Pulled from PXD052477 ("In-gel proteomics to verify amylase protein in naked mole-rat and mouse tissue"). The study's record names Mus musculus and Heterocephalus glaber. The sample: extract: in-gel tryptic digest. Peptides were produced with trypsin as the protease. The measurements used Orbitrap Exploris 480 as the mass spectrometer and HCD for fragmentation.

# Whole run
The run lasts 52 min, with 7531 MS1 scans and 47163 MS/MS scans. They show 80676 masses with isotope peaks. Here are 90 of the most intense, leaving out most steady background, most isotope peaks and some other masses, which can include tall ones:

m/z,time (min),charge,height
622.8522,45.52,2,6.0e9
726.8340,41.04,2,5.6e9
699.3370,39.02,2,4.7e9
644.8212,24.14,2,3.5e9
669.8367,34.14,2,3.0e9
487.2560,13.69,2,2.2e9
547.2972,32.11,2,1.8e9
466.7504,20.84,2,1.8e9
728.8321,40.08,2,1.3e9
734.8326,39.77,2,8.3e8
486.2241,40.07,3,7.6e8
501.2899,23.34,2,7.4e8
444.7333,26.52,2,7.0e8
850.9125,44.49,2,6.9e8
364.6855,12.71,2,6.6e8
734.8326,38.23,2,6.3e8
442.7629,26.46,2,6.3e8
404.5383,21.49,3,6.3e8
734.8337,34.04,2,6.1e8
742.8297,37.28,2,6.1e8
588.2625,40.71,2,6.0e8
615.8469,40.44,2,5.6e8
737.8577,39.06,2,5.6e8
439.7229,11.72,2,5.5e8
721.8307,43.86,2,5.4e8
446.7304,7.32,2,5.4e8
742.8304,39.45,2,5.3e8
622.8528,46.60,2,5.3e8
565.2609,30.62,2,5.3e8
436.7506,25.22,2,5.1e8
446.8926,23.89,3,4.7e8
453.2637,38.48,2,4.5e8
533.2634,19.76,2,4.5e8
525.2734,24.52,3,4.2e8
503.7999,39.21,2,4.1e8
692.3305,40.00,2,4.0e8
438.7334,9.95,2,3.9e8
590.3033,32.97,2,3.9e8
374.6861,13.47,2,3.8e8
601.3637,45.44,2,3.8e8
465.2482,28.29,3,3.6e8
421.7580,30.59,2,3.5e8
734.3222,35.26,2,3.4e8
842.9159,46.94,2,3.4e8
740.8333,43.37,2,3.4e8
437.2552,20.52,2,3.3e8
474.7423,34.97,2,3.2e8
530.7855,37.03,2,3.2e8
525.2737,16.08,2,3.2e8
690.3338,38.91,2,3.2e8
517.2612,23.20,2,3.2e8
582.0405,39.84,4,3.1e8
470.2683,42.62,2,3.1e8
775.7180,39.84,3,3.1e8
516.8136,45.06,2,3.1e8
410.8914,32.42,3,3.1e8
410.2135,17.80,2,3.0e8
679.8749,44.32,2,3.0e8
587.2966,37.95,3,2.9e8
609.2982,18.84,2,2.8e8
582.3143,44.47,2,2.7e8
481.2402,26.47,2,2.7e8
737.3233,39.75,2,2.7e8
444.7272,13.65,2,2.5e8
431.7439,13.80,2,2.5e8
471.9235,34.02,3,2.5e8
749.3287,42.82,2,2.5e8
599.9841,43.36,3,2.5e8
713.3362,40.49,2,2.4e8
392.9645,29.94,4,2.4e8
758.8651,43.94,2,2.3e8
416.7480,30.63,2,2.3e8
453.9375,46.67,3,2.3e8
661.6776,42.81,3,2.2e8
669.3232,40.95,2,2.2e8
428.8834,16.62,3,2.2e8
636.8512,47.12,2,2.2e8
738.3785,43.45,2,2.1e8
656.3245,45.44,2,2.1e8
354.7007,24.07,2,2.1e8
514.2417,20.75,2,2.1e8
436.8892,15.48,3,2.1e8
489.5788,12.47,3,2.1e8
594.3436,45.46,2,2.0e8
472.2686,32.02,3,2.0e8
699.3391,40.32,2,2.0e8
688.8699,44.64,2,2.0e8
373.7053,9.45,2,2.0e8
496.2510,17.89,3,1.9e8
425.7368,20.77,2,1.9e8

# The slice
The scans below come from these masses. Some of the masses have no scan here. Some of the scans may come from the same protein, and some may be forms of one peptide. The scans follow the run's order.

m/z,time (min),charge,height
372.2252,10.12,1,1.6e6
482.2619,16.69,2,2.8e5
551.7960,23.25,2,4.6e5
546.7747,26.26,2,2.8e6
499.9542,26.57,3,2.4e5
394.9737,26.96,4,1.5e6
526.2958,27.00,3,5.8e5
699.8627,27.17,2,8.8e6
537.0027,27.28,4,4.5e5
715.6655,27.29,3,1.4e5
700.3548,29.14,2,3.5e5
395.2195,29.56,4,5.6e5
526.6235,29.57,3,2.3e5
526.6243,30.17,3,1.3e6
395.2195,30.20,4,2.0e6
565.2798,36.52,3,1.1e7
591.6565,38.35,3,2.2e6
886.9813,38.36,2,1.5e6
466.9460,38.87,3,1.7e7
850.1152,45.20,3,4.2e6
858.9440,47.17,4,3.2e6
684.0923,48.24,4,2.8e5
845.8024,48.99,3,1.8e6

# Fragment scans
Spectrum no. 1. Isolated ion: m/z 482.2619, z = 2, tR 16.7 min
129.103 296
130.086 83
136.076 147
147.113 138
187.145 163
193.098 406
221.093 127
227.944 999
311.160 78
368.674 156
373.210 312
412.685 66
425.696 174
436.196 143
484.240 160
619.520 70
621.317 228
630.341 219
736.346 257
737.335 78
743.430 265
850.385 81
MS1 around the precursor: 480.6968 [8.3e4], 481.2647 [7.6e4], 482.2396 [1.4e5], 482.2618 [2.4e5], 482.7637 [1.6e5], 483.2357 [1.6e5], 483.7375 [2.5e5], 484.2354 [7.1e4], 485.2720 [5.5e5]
Annotated peaks: 129.103 y1-H2O, 130.086 y1-NH3, 136.076 Imm-Y, 147.113 y1, 193.098 a2, 221.093 b2, 373.210 y3, 484.240 y4-H2O, 630.341 y5, 743.430 y6
Interpretation: GYLKEPEK - 80%
From: Long-chain-fatty-acid--CoA ligase (Acsl5, A0AAX6SIW0, Heterocephalus glaber), if the peptide is right

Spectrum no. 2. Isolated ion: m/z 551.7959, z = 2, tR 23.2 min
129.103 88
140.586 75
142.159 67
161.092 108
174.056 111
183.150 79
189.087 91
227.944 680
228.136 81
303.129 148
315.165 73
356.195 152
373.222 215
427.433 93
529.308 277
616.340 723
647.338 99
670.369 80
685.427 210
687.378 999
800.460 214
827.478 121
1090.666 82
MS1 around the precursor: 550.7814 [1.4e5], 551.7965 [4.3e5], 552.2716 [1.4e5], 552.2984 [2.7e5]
Annotated peaks: 161.092 a2, 189.087 b2, 228.136 internal-NL, 303.129 b3, 315.165 internal-SNL, 356.195 y3-NH3, 373.222 y3, 529.308 y5, 616.340 y6, 687.378 y7, 800.460 y8
Interpretation: TSNLASGVPTR - 99%
From: LOC100046793 protein (LOC100046793, A0A5E3, Mus musculus)

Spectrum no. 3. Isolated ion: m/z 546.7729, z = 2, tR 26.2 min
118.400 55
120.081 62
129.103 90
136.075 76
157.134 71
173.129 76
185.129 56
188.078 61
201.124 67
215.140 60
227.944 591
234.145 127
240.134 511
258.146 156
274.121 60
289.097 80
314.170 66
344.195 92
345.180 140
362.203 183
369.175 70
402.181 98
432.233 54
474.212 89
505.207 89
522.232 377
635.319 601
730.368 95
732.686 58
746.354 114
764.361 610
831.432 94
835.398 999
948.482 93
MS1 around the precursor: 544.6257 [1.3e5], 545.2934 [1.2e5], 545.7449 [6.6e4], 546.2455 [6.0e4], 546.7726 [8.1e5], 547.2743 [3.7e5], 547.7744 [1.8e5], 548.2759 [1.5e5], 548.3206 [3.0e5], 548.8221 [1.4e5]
Annotated peaks: 129.103 y1-H2O, 157.134 internal-LA-CO, 173.129 internal-SL-CO, 185.129 internal-LA, 201.124 internal-SL, 234.145 y2, 240.134 b3-H2O, 258.146 b3, 274.121 internal-LC[+57.0215], 289.097 internal-C[+57.0215]Q, 314.170 internal-LAE, 344.195 y3-H2O, 345.180 y3-NH3, 362.203 y3, 402.181 internal-LC[+57.0215]Q, 505.207 y4-NH3, 522.232 y4, 635.319 y5, 746.354 y6-H2O, 764.361 y6, 835.398 y7, 948.482 y8
Interpretation: GSLAELC[+57.0215]QSK - 99%
From: Long-chain-fatty-acid--CoA ligase (Acsl5, A0AAX6SIW0, Heterocephalus glaber)

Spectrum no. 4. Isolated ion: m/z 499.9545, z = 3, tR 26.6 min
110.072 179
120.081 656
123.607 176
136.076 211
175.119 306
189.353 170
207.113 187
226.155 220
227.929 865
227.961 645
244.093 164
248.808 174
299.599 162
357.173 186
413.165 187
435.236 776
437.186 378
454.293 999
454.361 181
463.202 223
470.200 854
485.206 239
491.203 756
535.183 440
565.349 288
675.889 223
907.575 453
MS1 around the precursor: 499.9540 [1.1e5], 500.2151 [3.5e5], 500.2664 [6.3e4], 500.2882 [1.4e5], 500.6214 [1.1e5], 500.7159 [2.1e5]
Annotated peaks: nothing assigned
Interpretation: none found

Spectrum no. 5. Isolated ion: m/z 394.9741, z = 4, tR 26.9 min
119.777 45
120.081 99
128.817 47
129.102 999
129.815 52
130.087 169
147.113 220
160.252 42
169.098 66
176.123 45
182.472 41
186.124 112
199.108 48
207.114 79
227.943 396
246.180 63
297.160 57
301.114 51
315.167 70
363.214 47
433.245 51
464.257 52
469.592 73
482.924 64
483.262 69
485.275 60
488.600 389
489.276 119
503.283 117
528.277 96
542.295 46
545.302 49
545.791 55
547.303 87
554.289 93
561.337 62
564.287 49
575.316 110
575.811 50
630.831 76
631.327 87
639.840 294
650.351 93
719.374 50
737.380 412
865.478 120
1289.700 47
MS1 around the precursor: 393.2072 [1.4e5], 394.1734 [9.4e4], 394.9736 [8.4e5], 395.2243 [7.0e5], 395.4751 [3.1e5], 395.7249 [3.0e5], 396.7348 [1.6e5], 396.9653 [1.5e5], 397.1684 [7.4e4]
Annotated peaks: 120.081 Imm-F, 129.102 y1-H2O, 130.087 y1-NH3, 147.113 y1, 186.124 internal-GK, 246.180 y2, 301.114 internal-ENG, 315.167 internal-GKE, 433.245 y7 2+, 469.592 y12 3+, 485.275 y4-H2O, 488.600 y13 3+, 503.283 y4, 542.295 b5, 575.316 y10 2+, 630.831 y11-H2O 2+, 631.327 y11-NH3 2+, 639.840 y11 2+, 650.351 y5, 719.374 y6-H2O, 737.380 y6, 865.478 y7
Interpretation: IGKENGLKSFEQVK - 99%
From: Long-chain-fatty-acid--CoA ligase (Acsl5, A0AAX6SIW0, Heterocephalus glaber)

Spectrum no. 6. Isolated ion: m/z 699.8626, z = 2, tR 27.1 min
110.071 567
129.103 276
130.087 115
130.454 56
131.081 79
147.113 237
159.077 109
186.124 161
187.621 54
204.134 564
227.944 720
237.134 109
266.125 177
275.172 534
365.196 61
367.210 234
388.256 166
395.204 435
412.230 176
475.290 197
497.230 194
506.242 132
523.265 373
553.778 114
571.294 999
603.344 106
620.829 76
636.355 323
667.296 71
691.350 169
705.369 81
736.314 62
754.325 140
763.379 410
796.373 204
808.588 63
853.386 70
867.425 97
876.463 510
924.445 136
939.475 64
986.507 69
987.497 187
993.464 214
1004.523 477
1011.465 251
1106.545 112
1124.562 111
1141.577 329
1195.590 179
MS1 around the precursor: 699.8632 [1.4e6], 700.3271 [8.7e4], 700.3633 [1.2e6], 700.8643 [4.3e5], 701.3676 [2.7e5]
Annotated peaks: 110.071 Imm-H, 129.103 y1-H2O, 130.087 y1-NH3, 131.081 a2, 147.113 y1, 159.077 b2, 186.124 y2-H2O, 204.134 y2, 237.134 internal-VH, 266.125 internal-HQ, 275.172 y3, 365.196 internal-VHQ, 367.210 a4, 388.256 y4, 395.204 b4, 475.290 y5, 497.230 b9-H2O 2+, 506.242 b9 2+, 523.265 b5, 553.778 b10-H2O 2+, 571.294 y10 2+, 603.344 y6, 620.829 y11 2+, 636.355 b6, 691.350 parent-NH3 2+, 763.379 y7, 796.373 b7, 876.463 y8, 924.445 b8, 986.507 y9-H2O, 987.497 y9-NH3, 993.464 b9-H2O, 1004.523 y9, 1011.465 b9, 1106.545 b10-H2O, 1124.562 b10, 1141.577 y10, 1195.590 b11
Interpretation: SAVHQLC[+57.0215]QSLAGK - 99%
From: Dihydropteridine reductase (Qdpr, A0AAX6PB02, Heterocephalus glaber)

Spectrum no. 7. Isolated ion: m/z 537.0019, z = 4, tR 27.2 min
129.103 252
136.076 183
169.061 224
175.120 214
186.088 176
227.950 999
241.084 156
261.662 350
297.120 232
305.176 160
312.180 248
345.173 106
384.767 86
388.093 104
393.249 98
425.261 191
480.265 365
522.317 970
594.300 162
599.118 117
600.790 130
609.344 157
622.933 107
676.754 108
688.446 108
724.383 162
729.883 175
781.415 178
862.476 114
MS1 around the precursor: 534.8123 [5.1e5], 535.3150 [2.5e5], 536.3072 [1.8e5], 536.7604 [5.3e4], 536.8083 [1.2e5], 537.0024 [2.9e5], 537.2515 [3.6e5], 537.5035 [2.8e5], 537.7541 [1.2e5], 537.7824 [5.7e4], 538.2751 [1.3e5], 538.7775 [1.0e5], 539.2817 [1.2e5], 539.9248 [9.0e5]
Annotated peaks: 136.076 Imm-Y, 169.061 b2-H2O, 175.120 y1, 186.088 internal-GQ, 261.662 y4 2+, 297.120 b3-H2O, 305.176 y5 2+, 312.180 y2, 425.261 y3, 522.317 y4, 594.300 y10 2+, 609.344 y5, 724.383 y6, 729.883 y13 2+
Interpretation: EGQEDQGLTKDYGN[+0.9840]SPLHR - 85%
From: Polypyrimidine tract-binding protein 1 (Ptbp1, A0AAX6RRT4, Heterocephalus glaber)

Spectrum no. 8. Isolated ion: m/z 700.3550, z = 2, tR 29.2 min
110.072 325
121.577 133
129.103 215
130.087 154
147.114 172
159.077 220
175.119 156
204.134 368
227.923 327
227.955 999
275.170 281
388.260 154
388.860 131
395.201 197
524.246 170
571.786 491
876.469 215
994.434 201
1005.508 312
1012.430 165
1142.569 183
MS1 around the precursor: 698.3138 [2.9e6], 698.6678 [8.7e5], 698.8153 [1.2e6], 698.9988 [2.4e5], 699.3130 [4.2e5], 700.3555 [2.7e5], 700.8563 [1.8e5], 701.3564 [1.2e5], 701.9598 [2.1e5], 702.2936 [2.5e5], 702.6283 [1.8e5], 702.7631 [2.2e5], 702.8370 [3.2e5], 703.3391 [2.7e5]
Compared with scan 6, this peptide measures about 0.98 Da heavier. Recurring here: that scan's b2, b4, y1, y2, y3, y4 and y8. Moved by the same mass, divided by the ion's charge: scan 6's b5 to 524.246, y9 to 1005.508, y10 to 1142.569, y10 2+ to 571.786.
Annotated peaks: 110.072 Imm-H, 129.103 y1-H2O, 130.087 y1-NH3, 147.114 y1, 159.077 b2, 204.134 y2, 275.170 y3, 388.260 y4, 395.201 b4, 524.246 b5, 571.786 y10 2+, 876.469 y8, 994.434 b9-H2O, 1005.508 y9, 1142.569 y10
Interpretation: SAVHQ[+0.9840]LC[+57.0215]QSLAGK - 99%
From: Dihydropteridine reductase (Qdpr, A0AAX6PB02, Heterocephalus glaber)

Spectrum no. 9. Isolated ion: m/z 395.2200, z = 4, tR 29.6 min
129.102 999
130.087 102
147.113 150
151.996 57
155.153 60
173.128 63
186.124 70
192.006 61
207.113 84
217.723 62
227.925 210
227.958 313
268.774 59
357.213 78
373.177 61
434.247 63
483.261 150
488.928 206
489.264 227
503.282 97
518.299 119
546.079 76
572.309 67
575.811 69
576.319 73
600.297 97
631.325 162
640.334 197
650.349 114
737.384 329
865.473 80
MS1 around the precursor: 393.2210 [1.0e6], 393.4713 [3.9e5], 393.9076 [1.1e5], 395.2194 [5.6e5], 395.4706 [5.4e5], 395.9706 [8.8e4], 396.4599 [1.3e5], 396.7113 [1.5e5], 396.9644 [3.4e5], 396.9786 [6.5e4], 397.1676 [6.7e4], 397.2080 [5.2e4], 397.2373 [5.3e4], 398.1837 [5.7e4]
Relative to scan 5, the neutral mass is about 0.98 Da heavier. The peaks in common include scan 5's y1, y4, y5, y6 and y7. Moved by the same mass, divided by the ion's charge: that scan's y10 2+ to 575.811, y11 2+ to 640.334, y13 3+ to 488.928.
Annotated peaks: 129.102 y1-H2O, 130.087 y1-NH3, 147.113 y1, 357.213 y3-NH3, 488.928 y13 3+, 489.264 y13 3+ 13C, 503.282 y4, 518.299 y9 2+, 575.811 y10 2+, 600.297 b6, 631.325 y11-H2O 2+, 640.334 y11 2+, 650.349 y5, 737.384 y6, 865.473 y7
Interpretation: IGKEN[+0.9840]GLKSFEQVK - 98%
From: Long-chain-fatty-acid--CoA ligase (Acsl5, A0AAX6SIW0, Heterocephalus glaber)

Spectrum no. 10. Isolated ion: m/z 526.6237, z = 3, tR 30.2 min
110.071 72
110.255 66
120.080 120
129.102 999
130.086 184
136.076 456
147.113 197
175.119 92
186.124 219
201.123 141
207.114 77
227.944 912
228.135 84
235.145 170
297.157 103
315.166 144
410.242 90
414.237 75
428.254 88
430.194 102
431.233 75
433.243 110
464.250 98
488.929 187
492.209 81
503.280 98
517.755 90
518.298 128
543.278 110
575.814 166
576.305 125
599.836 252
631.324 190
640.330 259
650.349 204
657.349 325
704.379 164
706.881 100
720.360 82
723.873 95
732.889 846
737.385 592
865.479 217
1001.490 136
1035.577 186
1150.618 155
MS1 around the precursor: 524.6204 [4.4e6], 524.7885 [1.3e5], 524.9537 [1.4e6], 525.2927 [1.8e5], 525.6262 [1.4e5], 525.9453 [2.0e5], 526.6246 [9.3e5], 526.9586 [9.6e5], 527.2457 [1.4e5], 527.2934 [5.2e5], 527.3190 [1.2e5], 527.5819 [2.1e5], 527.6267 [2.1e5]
Same neutral mass as scan 9, at another charge. Recurring here: scan 9's y4, y5, y6, y7, y9 2+, y10 2+, y11 2+ and y13 3+.
Annotated peaks: 120.080 Imm-F, 129.102 y1-H2O, 130.086 y1-NH3, 147.113 y1, 186.124 internal-GK, 228.135 internal-QV, 297.157 internal-GKE-H2O, 315.166 internal-GKE, 410.242 b4-H2O, 414.237 internal-N[+0.9840]GLK, 428.254 b4, 430.194 internal-GKEN[+0.9840], 433.243 y7 2+, 488.929 y13 3+, 492.209 internal-SFEQ, 503.280 y4, 518.298 y9 2+, 543.278 b5, 575.814 y10 2+, 631.324 y11-H2O 2+, 640.330 y11 2+, 650.349 y5, 704.379 y12 2+, 720.360 y6-NH3, 723.873 y13-H2O 2+, 732.889 y13 2+, 737.385 y6, 865.479 y7, 1035.577 y9, 1150.618 y10
Interpretation: IGKEN[+0.9840]GLKSFEQVK - 99%
From: Long-chain-fatty-acid--CoA ligase (Acsl5, A0AAX6SIW0, Heterocephalus glaber)

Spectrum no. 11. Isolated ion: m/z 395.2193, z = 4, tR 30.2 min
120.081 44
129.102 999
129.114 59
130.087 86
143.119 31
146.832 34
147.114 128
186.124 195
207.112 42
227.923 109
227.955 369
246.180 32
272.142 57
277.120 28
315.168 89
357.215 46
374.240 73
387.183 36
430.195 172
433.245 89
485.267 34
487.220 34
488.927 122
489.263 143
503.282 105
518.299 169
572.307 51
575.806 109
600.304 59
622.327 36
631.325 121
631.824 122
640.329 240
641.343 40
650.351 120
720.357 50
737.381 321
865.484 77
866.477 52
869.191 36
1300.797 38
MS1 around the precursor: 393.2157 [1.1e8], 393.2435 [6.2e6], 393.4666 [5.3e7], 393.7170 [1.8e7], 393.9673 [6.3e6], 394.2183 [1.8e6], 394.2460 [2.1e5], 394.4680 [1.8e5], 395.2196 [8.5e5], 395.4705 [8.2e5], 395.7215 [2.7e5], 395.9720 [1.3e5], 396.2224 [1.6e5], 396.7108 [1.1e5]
Same neutral mass as scan 10, at another charge and at about the same time. The peaks in common include that scan's y5, y6, y7, y7 2+, y9 2+, y10 2+, y11 2+ and y13 3+.
Annotated peaks: 120.081 Imm-F, 129.102 y1-H2O, 130.087 y1-NH3, 143.119 a2, 147.114 y1, 186.124 internal-GK, 246.180 y2, 272.142 b5 2+, 277.120 internal-FE, 315.168 internal-GKE, 357.215 y3-NH3, 374.240 y3, 430.195 internal-GKEN[+0.9840], 433.245 y7 2+, 485.267 y4-H2O, 488.927 y13 3+, 489.263 y13 3+ 13C, 503.282 y4, 518.299 y9 2+, 572.307 a6, 575.806 y10 2+, 600.304 b6, 631.325 y11-H2O 2+, 631.824 y11-NH3 2+, 640.329 y11 2+, 650.351 y5, 720.357 y6-NH3, 737.381 y6, 865.484 y7
Interpretation: IGKEN[+0.9840]GLKSFEQVK - 99%
From: Long-chain-fatty-acid--CoA ligase (Acsl5, A0AAX6SIW0, Heterocephalus glaber)

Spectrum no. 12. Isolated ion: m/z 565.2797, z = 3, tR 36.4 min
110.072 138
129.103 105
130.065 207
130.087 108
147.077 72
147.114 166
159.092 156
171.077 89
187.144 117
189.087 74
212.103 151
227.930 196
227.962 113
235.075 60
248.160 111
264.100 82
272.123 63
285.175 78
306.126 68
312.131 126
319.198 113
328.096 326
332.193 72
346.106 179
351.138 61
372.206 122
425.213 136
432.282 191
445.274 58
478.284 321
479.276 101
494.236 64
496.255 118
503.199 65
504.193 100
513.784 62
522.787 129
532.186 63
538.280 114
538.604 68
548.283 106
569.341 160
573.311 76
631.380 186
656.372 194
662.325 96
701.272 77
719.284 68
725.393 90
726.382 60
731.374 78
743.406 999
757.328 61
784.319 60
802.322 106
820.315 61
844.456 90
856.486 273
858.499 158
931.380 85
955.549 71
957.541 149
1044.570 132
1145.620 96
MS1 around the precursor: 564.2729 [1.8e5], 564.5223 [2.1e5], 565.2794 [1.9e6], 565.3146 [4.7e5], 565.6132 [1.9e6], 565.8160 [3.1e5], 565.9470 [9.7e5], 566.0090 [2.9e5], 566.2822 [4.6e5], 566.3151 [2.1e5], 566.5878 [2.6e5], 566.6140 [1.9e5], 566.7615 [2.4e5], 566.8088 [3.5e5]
Annotated peaks: 110.072 Imm-H, 129.103 y1-H2O, 130.087 y1-NH3, 147.114 y1, 159.092 Imm-W, 171.077 internal-TS-H2O, 189.087 internal-TS, 235.075 internal-SM[+15.9949], 248.160 y2, 285.175 y5 2+, 312.131 internal-SSH, 319.198 y3, 346.106 b3-NH3, 372.206 y7 2+, 425.213 internal-ISSH, 432.282 y4, 479.276 y9 2+, 513.784 y10-H2O 2+, 522.787 y10 2+, 532.186 b4-NH3, 569.341 y5, 573.311 y11 2+, 656.372 y6, 719.284 b6-H2O, 725.393 y7-H2O, 726.382 y7-NH3, 743.406 y7, 856.486 y8, 957.541 y9, 1044.570 y10, 1145.620 y11
Interpretation: QSM[+15.9949]WTSTISSHLATK - 99%
From: Dihydropteridine reductase (Qdpr, A0AAX6PB02, Heterocephalus glaber)

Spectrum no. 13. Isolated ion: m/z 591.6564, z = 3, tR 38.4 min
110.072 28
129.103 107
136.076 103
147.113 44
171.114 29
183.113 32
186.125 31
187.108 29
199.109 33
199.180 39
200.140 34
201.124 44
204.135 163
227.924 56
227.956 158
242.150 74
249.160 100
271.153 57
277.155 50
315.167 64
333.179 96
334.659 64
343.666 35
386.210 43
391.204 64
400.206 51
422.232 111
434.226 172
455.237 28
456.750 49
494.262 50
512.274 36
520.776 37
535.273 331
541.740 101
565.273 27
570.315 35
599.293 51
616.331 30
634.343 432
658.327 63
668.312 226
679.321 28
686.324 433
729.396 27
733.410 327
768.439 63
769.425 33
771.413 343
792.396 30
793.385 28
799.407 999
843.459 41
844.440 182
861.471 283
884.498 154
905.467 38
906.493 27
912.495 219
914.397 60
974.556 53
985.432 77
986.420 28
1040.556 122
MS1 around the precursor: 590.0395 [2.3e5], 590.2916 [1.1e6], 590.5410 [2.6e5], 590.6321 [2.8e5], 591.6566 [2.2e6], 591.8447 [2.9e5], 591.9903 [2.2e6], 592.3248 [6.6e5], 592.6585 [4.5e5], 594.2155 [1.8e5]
Annotated peaks: 129.103 y1-H2O, 147.113 y1, 183.113 internal-SL-H2O, 186.125 y2-H2O, 187.108 y2-NH3, 201.124 internal-SL, 204.135 y2, 242.150 internal-IQ, 271.153 b2, 315.167 y3-H2O, 333.179 y3, 334.659 b7-H2O 2+, 343.666 b7 2+, 391.204 b8-H2O 2+, 400.206 b8 2+, 422.232 y8-H2O 2+, 434.226 y4, 455.237 b4, 456.750 b9 2+, 520.776 b10 2+, 535.273 y5, 570.315 b11 2+, 599.293 b6, 616.331 y6-H2O, 634.343 y6, 658.327 a7, 668.312 b7-H2O, 686.324 b7, 733.410 y7, 771.413 a8, 799.407 b8, 843.459 y8-H2O, 844.440 y8-NH3, 861.471 y8, 884.498 a9, 912.495 b9, 974.556 y9, 1040.556 b10
Interpretation: NRPSSGSLIQVVTTEGK - 99%
From: Dihydropteridine reductase (Qdpr, A0AAX6PB02, Heterocephalus glaber)

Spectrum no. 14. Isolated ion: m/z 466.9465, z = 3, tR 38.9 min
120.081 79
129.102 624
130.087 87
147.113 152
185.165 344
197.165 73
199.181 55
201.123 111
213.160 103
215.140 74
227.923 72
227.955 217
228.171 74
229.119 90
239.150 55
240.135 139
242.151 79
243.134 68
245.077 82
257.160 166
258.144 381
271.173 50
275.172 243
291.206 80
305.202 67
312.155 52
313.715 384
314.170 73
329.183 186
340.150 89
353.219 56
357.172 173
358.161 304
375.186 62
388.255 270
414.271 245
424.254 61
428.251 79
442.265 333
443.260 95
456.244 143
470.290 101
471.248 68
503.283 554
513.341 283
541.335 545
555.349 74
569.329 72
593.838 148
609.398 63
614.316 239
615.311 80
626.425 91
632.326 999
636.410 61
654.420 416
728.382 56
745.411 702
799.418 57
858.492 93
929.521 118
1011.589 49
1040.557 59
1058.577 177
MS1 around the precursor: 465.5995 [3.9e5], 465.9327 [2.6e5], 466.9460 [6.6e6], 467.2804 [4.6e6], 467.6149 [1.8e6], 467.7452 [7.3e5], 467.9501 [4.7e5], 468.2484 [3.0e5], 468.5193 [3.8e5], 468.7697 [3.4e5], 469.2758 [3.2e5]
Annotated peaks: 129.102 y1-H2O, 130.087 y1-NH3, 147.113 y1, 185.165 a2, 201.123 internal-DL-CO, 213.160 b2, 215.140 internal-LE-CO, 228.171 internal-VK, 229.119 internal-DL, 242.151 internal-LQ, 243.134 internal-LE, 245.077 internal-ED, 257.160 y2-H2O, 258.144 y2-NH3, 271.173 b5 2+, 275.172 y2, 314.170 internal-EAI, 329.183 internal-KEA, 340.150 internal-LED-H2O, 358.161 internal-LED, 388.255 y3, 428.251 internal-VKEA, 442.265 internal-KEAI, 471.248 internal-ILED, 503.283 y4, 513.341 a5, 541.335 b5, 593.838 y10 2+, 614.316 y5-H2O, 626.425 a6, 632.326 y5, 636.410 b6-H2O, 654.420 b6, 728.382 y6-NH3, 745.411 y6, 858.492 y7, 929.521 y8, 1040.557 y9-H2O, 1058.577 y9
Interpretation: IVKEAILEDLQK - 99%
From: Long-chain-fatty-acid--CoA ligase (Acsl5, A0AAX6SIW0, Heterocephalus glaber)

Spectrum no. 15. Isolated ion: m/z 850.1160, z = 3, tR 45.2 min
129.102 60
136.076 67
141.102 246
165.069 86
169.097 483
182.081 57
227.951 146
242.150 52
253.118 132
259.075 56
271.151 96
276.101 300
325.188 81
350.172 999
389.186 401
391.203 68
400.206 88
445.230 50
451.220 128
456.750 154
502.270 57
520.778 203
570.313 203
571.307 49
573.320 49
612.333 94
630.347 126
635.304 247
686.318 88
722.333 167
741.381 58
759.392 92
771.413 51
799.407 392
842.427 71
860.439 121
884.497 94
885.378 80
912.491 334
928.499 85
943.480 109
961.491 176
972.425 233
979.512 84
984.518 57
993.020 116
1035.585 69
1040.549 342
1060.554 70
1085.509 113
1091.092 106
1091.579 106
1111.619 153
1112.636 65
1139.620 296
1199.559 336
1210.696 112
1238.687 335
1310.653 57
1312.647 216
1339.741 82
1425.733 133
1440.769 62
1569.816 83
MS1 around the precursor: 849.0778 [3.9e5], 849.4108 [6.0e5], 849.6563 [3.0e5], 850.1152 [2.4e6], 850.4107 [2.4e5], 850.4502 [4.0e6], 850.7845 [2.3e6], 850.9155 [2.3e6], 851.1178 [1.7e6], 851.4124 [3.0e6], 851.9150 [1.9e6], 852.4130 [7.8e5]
Relative to scan 13, the neutral mass is about 775.38 Da heavier. The peaks in common include scan 13's b7, b8, b8 2+, b9, b9 2+, b10, b10 2+ and b11 2+. Moved by the same mass: scan 13's y2 to 979.512 (y9 here), y5 to 1310.653 (y12 here).
Annotated peaks: 136.076 Imm-Y, 141.102 internal-PA-CO, 169.097 internal-PA, 182.081 y1, 242.150 internal-IQ, 253.118 y2, 271.151 b2, 350.172 y3, 391.203 b8-H2O 2+, 400.206 b8 2+, 445.230 internal-TELT, 451.220 y4, 456.750 b9 2+, 520.778 b10 2+, 570.313 b11 2+, 686.318 b7, 771.413 a8, 799.407 b8, 884.497 a9, 912.491 b9, 928.499 b18 2+, 979.512 y9, 993.020 b19 2+, 1040.549 b10, 1091.579 b21-NH3 2+, 1111.619 a11, 1139.620 b11, 1210.696 a12, 1238.687 b12, 1310.653 y12, 1339.741 b13, 1569.816 b15
Interpretation: NRPSSGSLIQVVTTEGKTELTPAY - 99%
From: Dihydropteridine reductase (Qdpr, A0AAX6PB02, Heterocephalus glaber)

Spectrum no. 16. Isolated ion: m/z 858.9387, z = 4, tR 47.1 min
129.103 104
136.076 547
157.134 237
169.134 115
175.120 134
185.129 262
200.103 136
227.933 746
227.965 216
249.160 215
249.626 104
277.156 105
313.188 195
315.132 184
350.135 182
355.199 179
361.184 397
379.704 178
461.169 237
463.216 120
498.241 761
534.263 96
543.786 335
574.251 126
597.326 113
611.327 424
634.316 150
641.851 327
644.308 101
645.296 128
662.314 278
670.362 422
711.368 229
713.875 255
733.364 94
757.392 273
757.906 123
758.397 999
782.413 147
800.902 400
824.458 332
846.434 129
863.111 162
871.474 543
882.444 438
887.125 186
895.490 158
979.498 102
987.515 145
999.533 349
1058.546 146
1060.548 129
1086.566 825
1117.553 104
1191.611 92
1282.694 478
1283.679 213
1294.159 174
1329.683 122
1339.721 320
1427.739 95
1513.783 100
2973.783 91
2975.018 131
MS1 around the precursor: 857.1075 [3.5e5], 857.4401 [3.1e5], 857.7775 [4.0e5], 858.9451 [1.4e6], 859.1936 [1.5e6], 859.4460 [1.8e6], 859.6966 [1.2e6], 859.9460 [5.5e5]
Annotated peaks: 136.076 Imm-Y, 157.134 a2, 175.120 y1, 185.129 b2, 200.103 internal-AQ, 249.160 internal-YI-CO, 249.626 y4 2+, 277.156 internal-YI, 313.188 b3, 315.132 internal-QGE, 350.135 internal-GEY, 355.199 internal-PEK, 361.184 y3, 379.704 y6 2+, 463.216 internal-GEYI, 498.241 y4, 543.786 y9 2+, 597.326 internal-PEKIE, 611.327 y5, 634.316 a6, 641.851 y11 2+, 644.308 b6-H2O, 645.296 b6-NH3, 662.314 b6, 670.362 y12 2+, 711.368 internal-PEKIEN, 713.875 y13 2+, 757.392 y14 2+, 758.397 y6, 800.902 y15 2+, 846.434 b8, 863.111 y23 3+, 871.474 y7, 882.444 y16 2+, 999.533 y8, 1086.566 y9, 1282.694 y11, 1294.159 y23 2+, 1329.683 y24 2+, 1339.721 y12, 1513.783 y14
Interpretation: LAQGEYIAPEKIENIYSSSGPVSQIFIHGER - 90%
From: Long-chain-fatty-acid--CoA ligase (Acsl5, A0AAX6SIW0, Heterocephalus glaber)

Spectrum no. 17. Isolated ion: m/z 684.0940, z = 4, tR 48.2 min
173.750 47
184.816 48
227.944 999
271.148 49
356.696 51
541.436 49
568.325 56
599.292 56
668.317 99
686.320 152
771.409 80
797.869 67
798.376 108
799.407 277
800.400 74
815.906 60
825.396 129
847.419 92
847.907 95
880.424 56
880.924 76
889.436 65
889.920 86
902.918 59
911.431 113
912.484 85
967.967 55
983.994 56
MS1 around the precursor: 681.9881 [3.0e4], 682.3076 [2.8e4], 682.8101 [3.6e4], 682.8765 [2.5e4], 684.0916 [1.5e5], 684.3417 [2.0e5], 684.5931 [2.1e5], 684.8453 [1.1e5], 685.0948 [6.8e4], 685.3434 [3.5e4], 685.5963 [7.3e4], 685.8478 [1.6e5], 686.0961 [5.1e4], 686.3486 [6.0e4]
Annotated peaks: 271.148 b2, 599.292 b6, 668.317 b7-H2O, 686.320 b7, 771.409 a8, 797.869 y14 2+, 798.376 y14 2+ 13C, 799.407 b8, 847.419 y15 2+, 902.918 y16-NH3 2+, 911.431 y16 2+, 912.484 b9, 967.967 y17 2+
Interpretation: NRPSSGSLIQVVTTEGKTELTPAYF and a potassium ion in place of a proton (+37.956 Da), position not fixed by the fragments - 40%
From: Dihydropteridine reductase (Qdpr, A0AAX6PB02, Heterocephalus glaber), if the peptide is right

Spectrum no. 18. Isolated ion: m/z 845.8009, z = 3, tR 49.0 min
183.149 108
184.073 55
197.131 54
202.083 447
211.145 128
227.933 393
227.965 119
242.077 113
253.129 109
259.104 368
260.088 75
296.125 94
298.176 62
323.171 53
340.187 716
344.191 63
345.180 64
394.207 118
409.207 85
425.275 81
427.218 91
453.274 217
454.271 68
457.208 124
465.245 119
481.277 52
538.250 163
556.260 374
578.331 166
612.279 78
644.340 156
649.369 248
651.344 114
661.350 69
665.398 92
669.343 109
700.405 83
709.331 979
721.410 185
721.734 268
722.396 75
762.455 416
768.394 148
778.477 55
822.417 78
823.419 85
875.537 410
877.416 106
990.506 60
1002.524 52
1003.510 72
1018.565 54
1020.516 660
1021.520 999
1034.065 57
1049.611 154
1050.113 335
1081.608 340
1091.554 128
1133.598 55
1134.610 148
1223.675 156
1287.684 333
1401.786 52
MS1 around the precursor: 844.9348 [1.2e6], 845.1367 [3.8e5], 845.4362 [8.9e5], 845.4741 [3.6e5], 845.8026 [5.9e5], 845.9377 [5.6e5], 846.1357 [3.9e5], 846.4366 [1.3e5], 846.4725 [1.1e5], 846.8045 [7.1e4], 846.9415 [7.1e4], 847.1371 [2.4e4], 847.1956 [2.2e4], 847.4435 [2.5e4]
Annotated peaks: 184.073 b2-H2O, 202.083 b2, 242.077 b3-NH3, 259.104 b3, 644.340 y11 2+, 661.350 y5, 877.416 y7, 990.506 y8, 1049.611 y21-CH4SO 2+, 1050.113 y21-CH4SO 2+ 13C, 1081.608 y21 2+, 1091.554 y9, 1223.675 y11-CH4SO, 1287.684 y11
Interpretation: NSGLPPGAAAIALLPVTLDTPM[+15.9949]NRK isolated at M+2 - 85%
From: Dihydropteridine reductase (Qdpr, A0AAX6PB02, Heterocephalus glaber)

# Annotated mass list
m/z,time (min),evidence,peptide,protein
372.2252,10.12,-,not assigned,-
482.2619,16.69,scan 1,GYLKEPEK (uncertain),"Acsl5, if the peptide is right"
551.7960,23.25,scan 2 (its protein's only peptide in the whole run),TSNLASGVPTR,LOC100046793 protein (A0A5E3) (rests on one peptide)
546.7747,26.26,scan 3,GSLAELC[+57.0215]QSK,Acsl5
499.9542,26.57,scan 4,not assigned,-
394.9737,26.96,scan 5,IGKENGLKSFEQVK,Acsl5
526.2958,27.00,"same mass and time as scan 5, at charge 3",IGKENGLKSFEQVK,Acsl5
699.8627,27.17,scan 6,SAVHQLC[+57.0215]QSLAGK,Qdpr
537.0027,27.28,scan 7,EGQEDQGLTKDYGN[+0.9840]SPLHR,Ptbp1
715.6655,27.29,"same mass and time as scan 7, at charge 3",EGQEDQGLTKDYGN[+0.9840]SPLHR,Ptbp1
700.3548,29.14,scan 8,SAVHQ[+0.9840]LC[+57.0215]QSLAGK,Qdpr
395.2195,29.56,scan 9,IGKEN[+0.9840]GLKSFEQVK,Acsl5
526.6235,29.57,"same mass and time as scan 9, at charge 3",IGKEN[+0.9840]GLKSFEQVK,Acsl5
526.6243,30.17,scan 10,IGKEN[+0.9840]GLKSFEQVK,Acsl5
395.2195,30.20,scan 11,IGKEN[+0.9840]GLKSFEQVK,Acsl5
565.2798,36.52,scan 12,QSM[+15.9949]WTSTISSHLATK,Qdpr
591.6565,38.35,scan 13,NRPSSGSLIQVVTTEGK,Qdpr
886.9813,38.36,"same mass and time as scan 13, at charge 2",NRPSSGSLIQVVTTEGK,Qdpr
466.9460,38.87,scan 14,IVKEAILEDLQK,Acsl5
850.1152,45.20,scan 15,NRPSSGSLIQVVTTEGKTELTPAY,Qdpr
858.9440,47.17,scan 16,LAQGEYIAPEKIENIYSSSGPVSQIFIHGER,Acsl5
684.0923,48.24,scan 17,NRPSSGSLIQVVTTEGKTELTPAYF + a potassium ion in place of a proton (+37.956 Da) (site open) (only a guess),"Qdpr, if the peptide is right"
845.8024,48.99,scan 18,NSGLPPGAAAIALLPVTLDTPM[+15.9949]NRK isolated at M+2,Qdpr

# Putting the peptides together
- Scans 3, 5, 9, 10, 11, 14 and 16: 4 peptides of Long-chain-fatty-acid--CoA ligase (Acsl5, A0AAX6SIW0, Heterocephalus glaber). These scans cover residues 587-617 and 644-679 of its 723 residues. Scan 1 may belong here too.
- Scans 6, 8, 12, 13, 15 and 18: 5 peptides of Dihydropteridine reductase (Qdpr, A0AAX6PB02, Heterocephalus glaber). These scans cover residues 113-127, 158-195 and 223-246 of its 247 residues. Scan 17 may belong here too.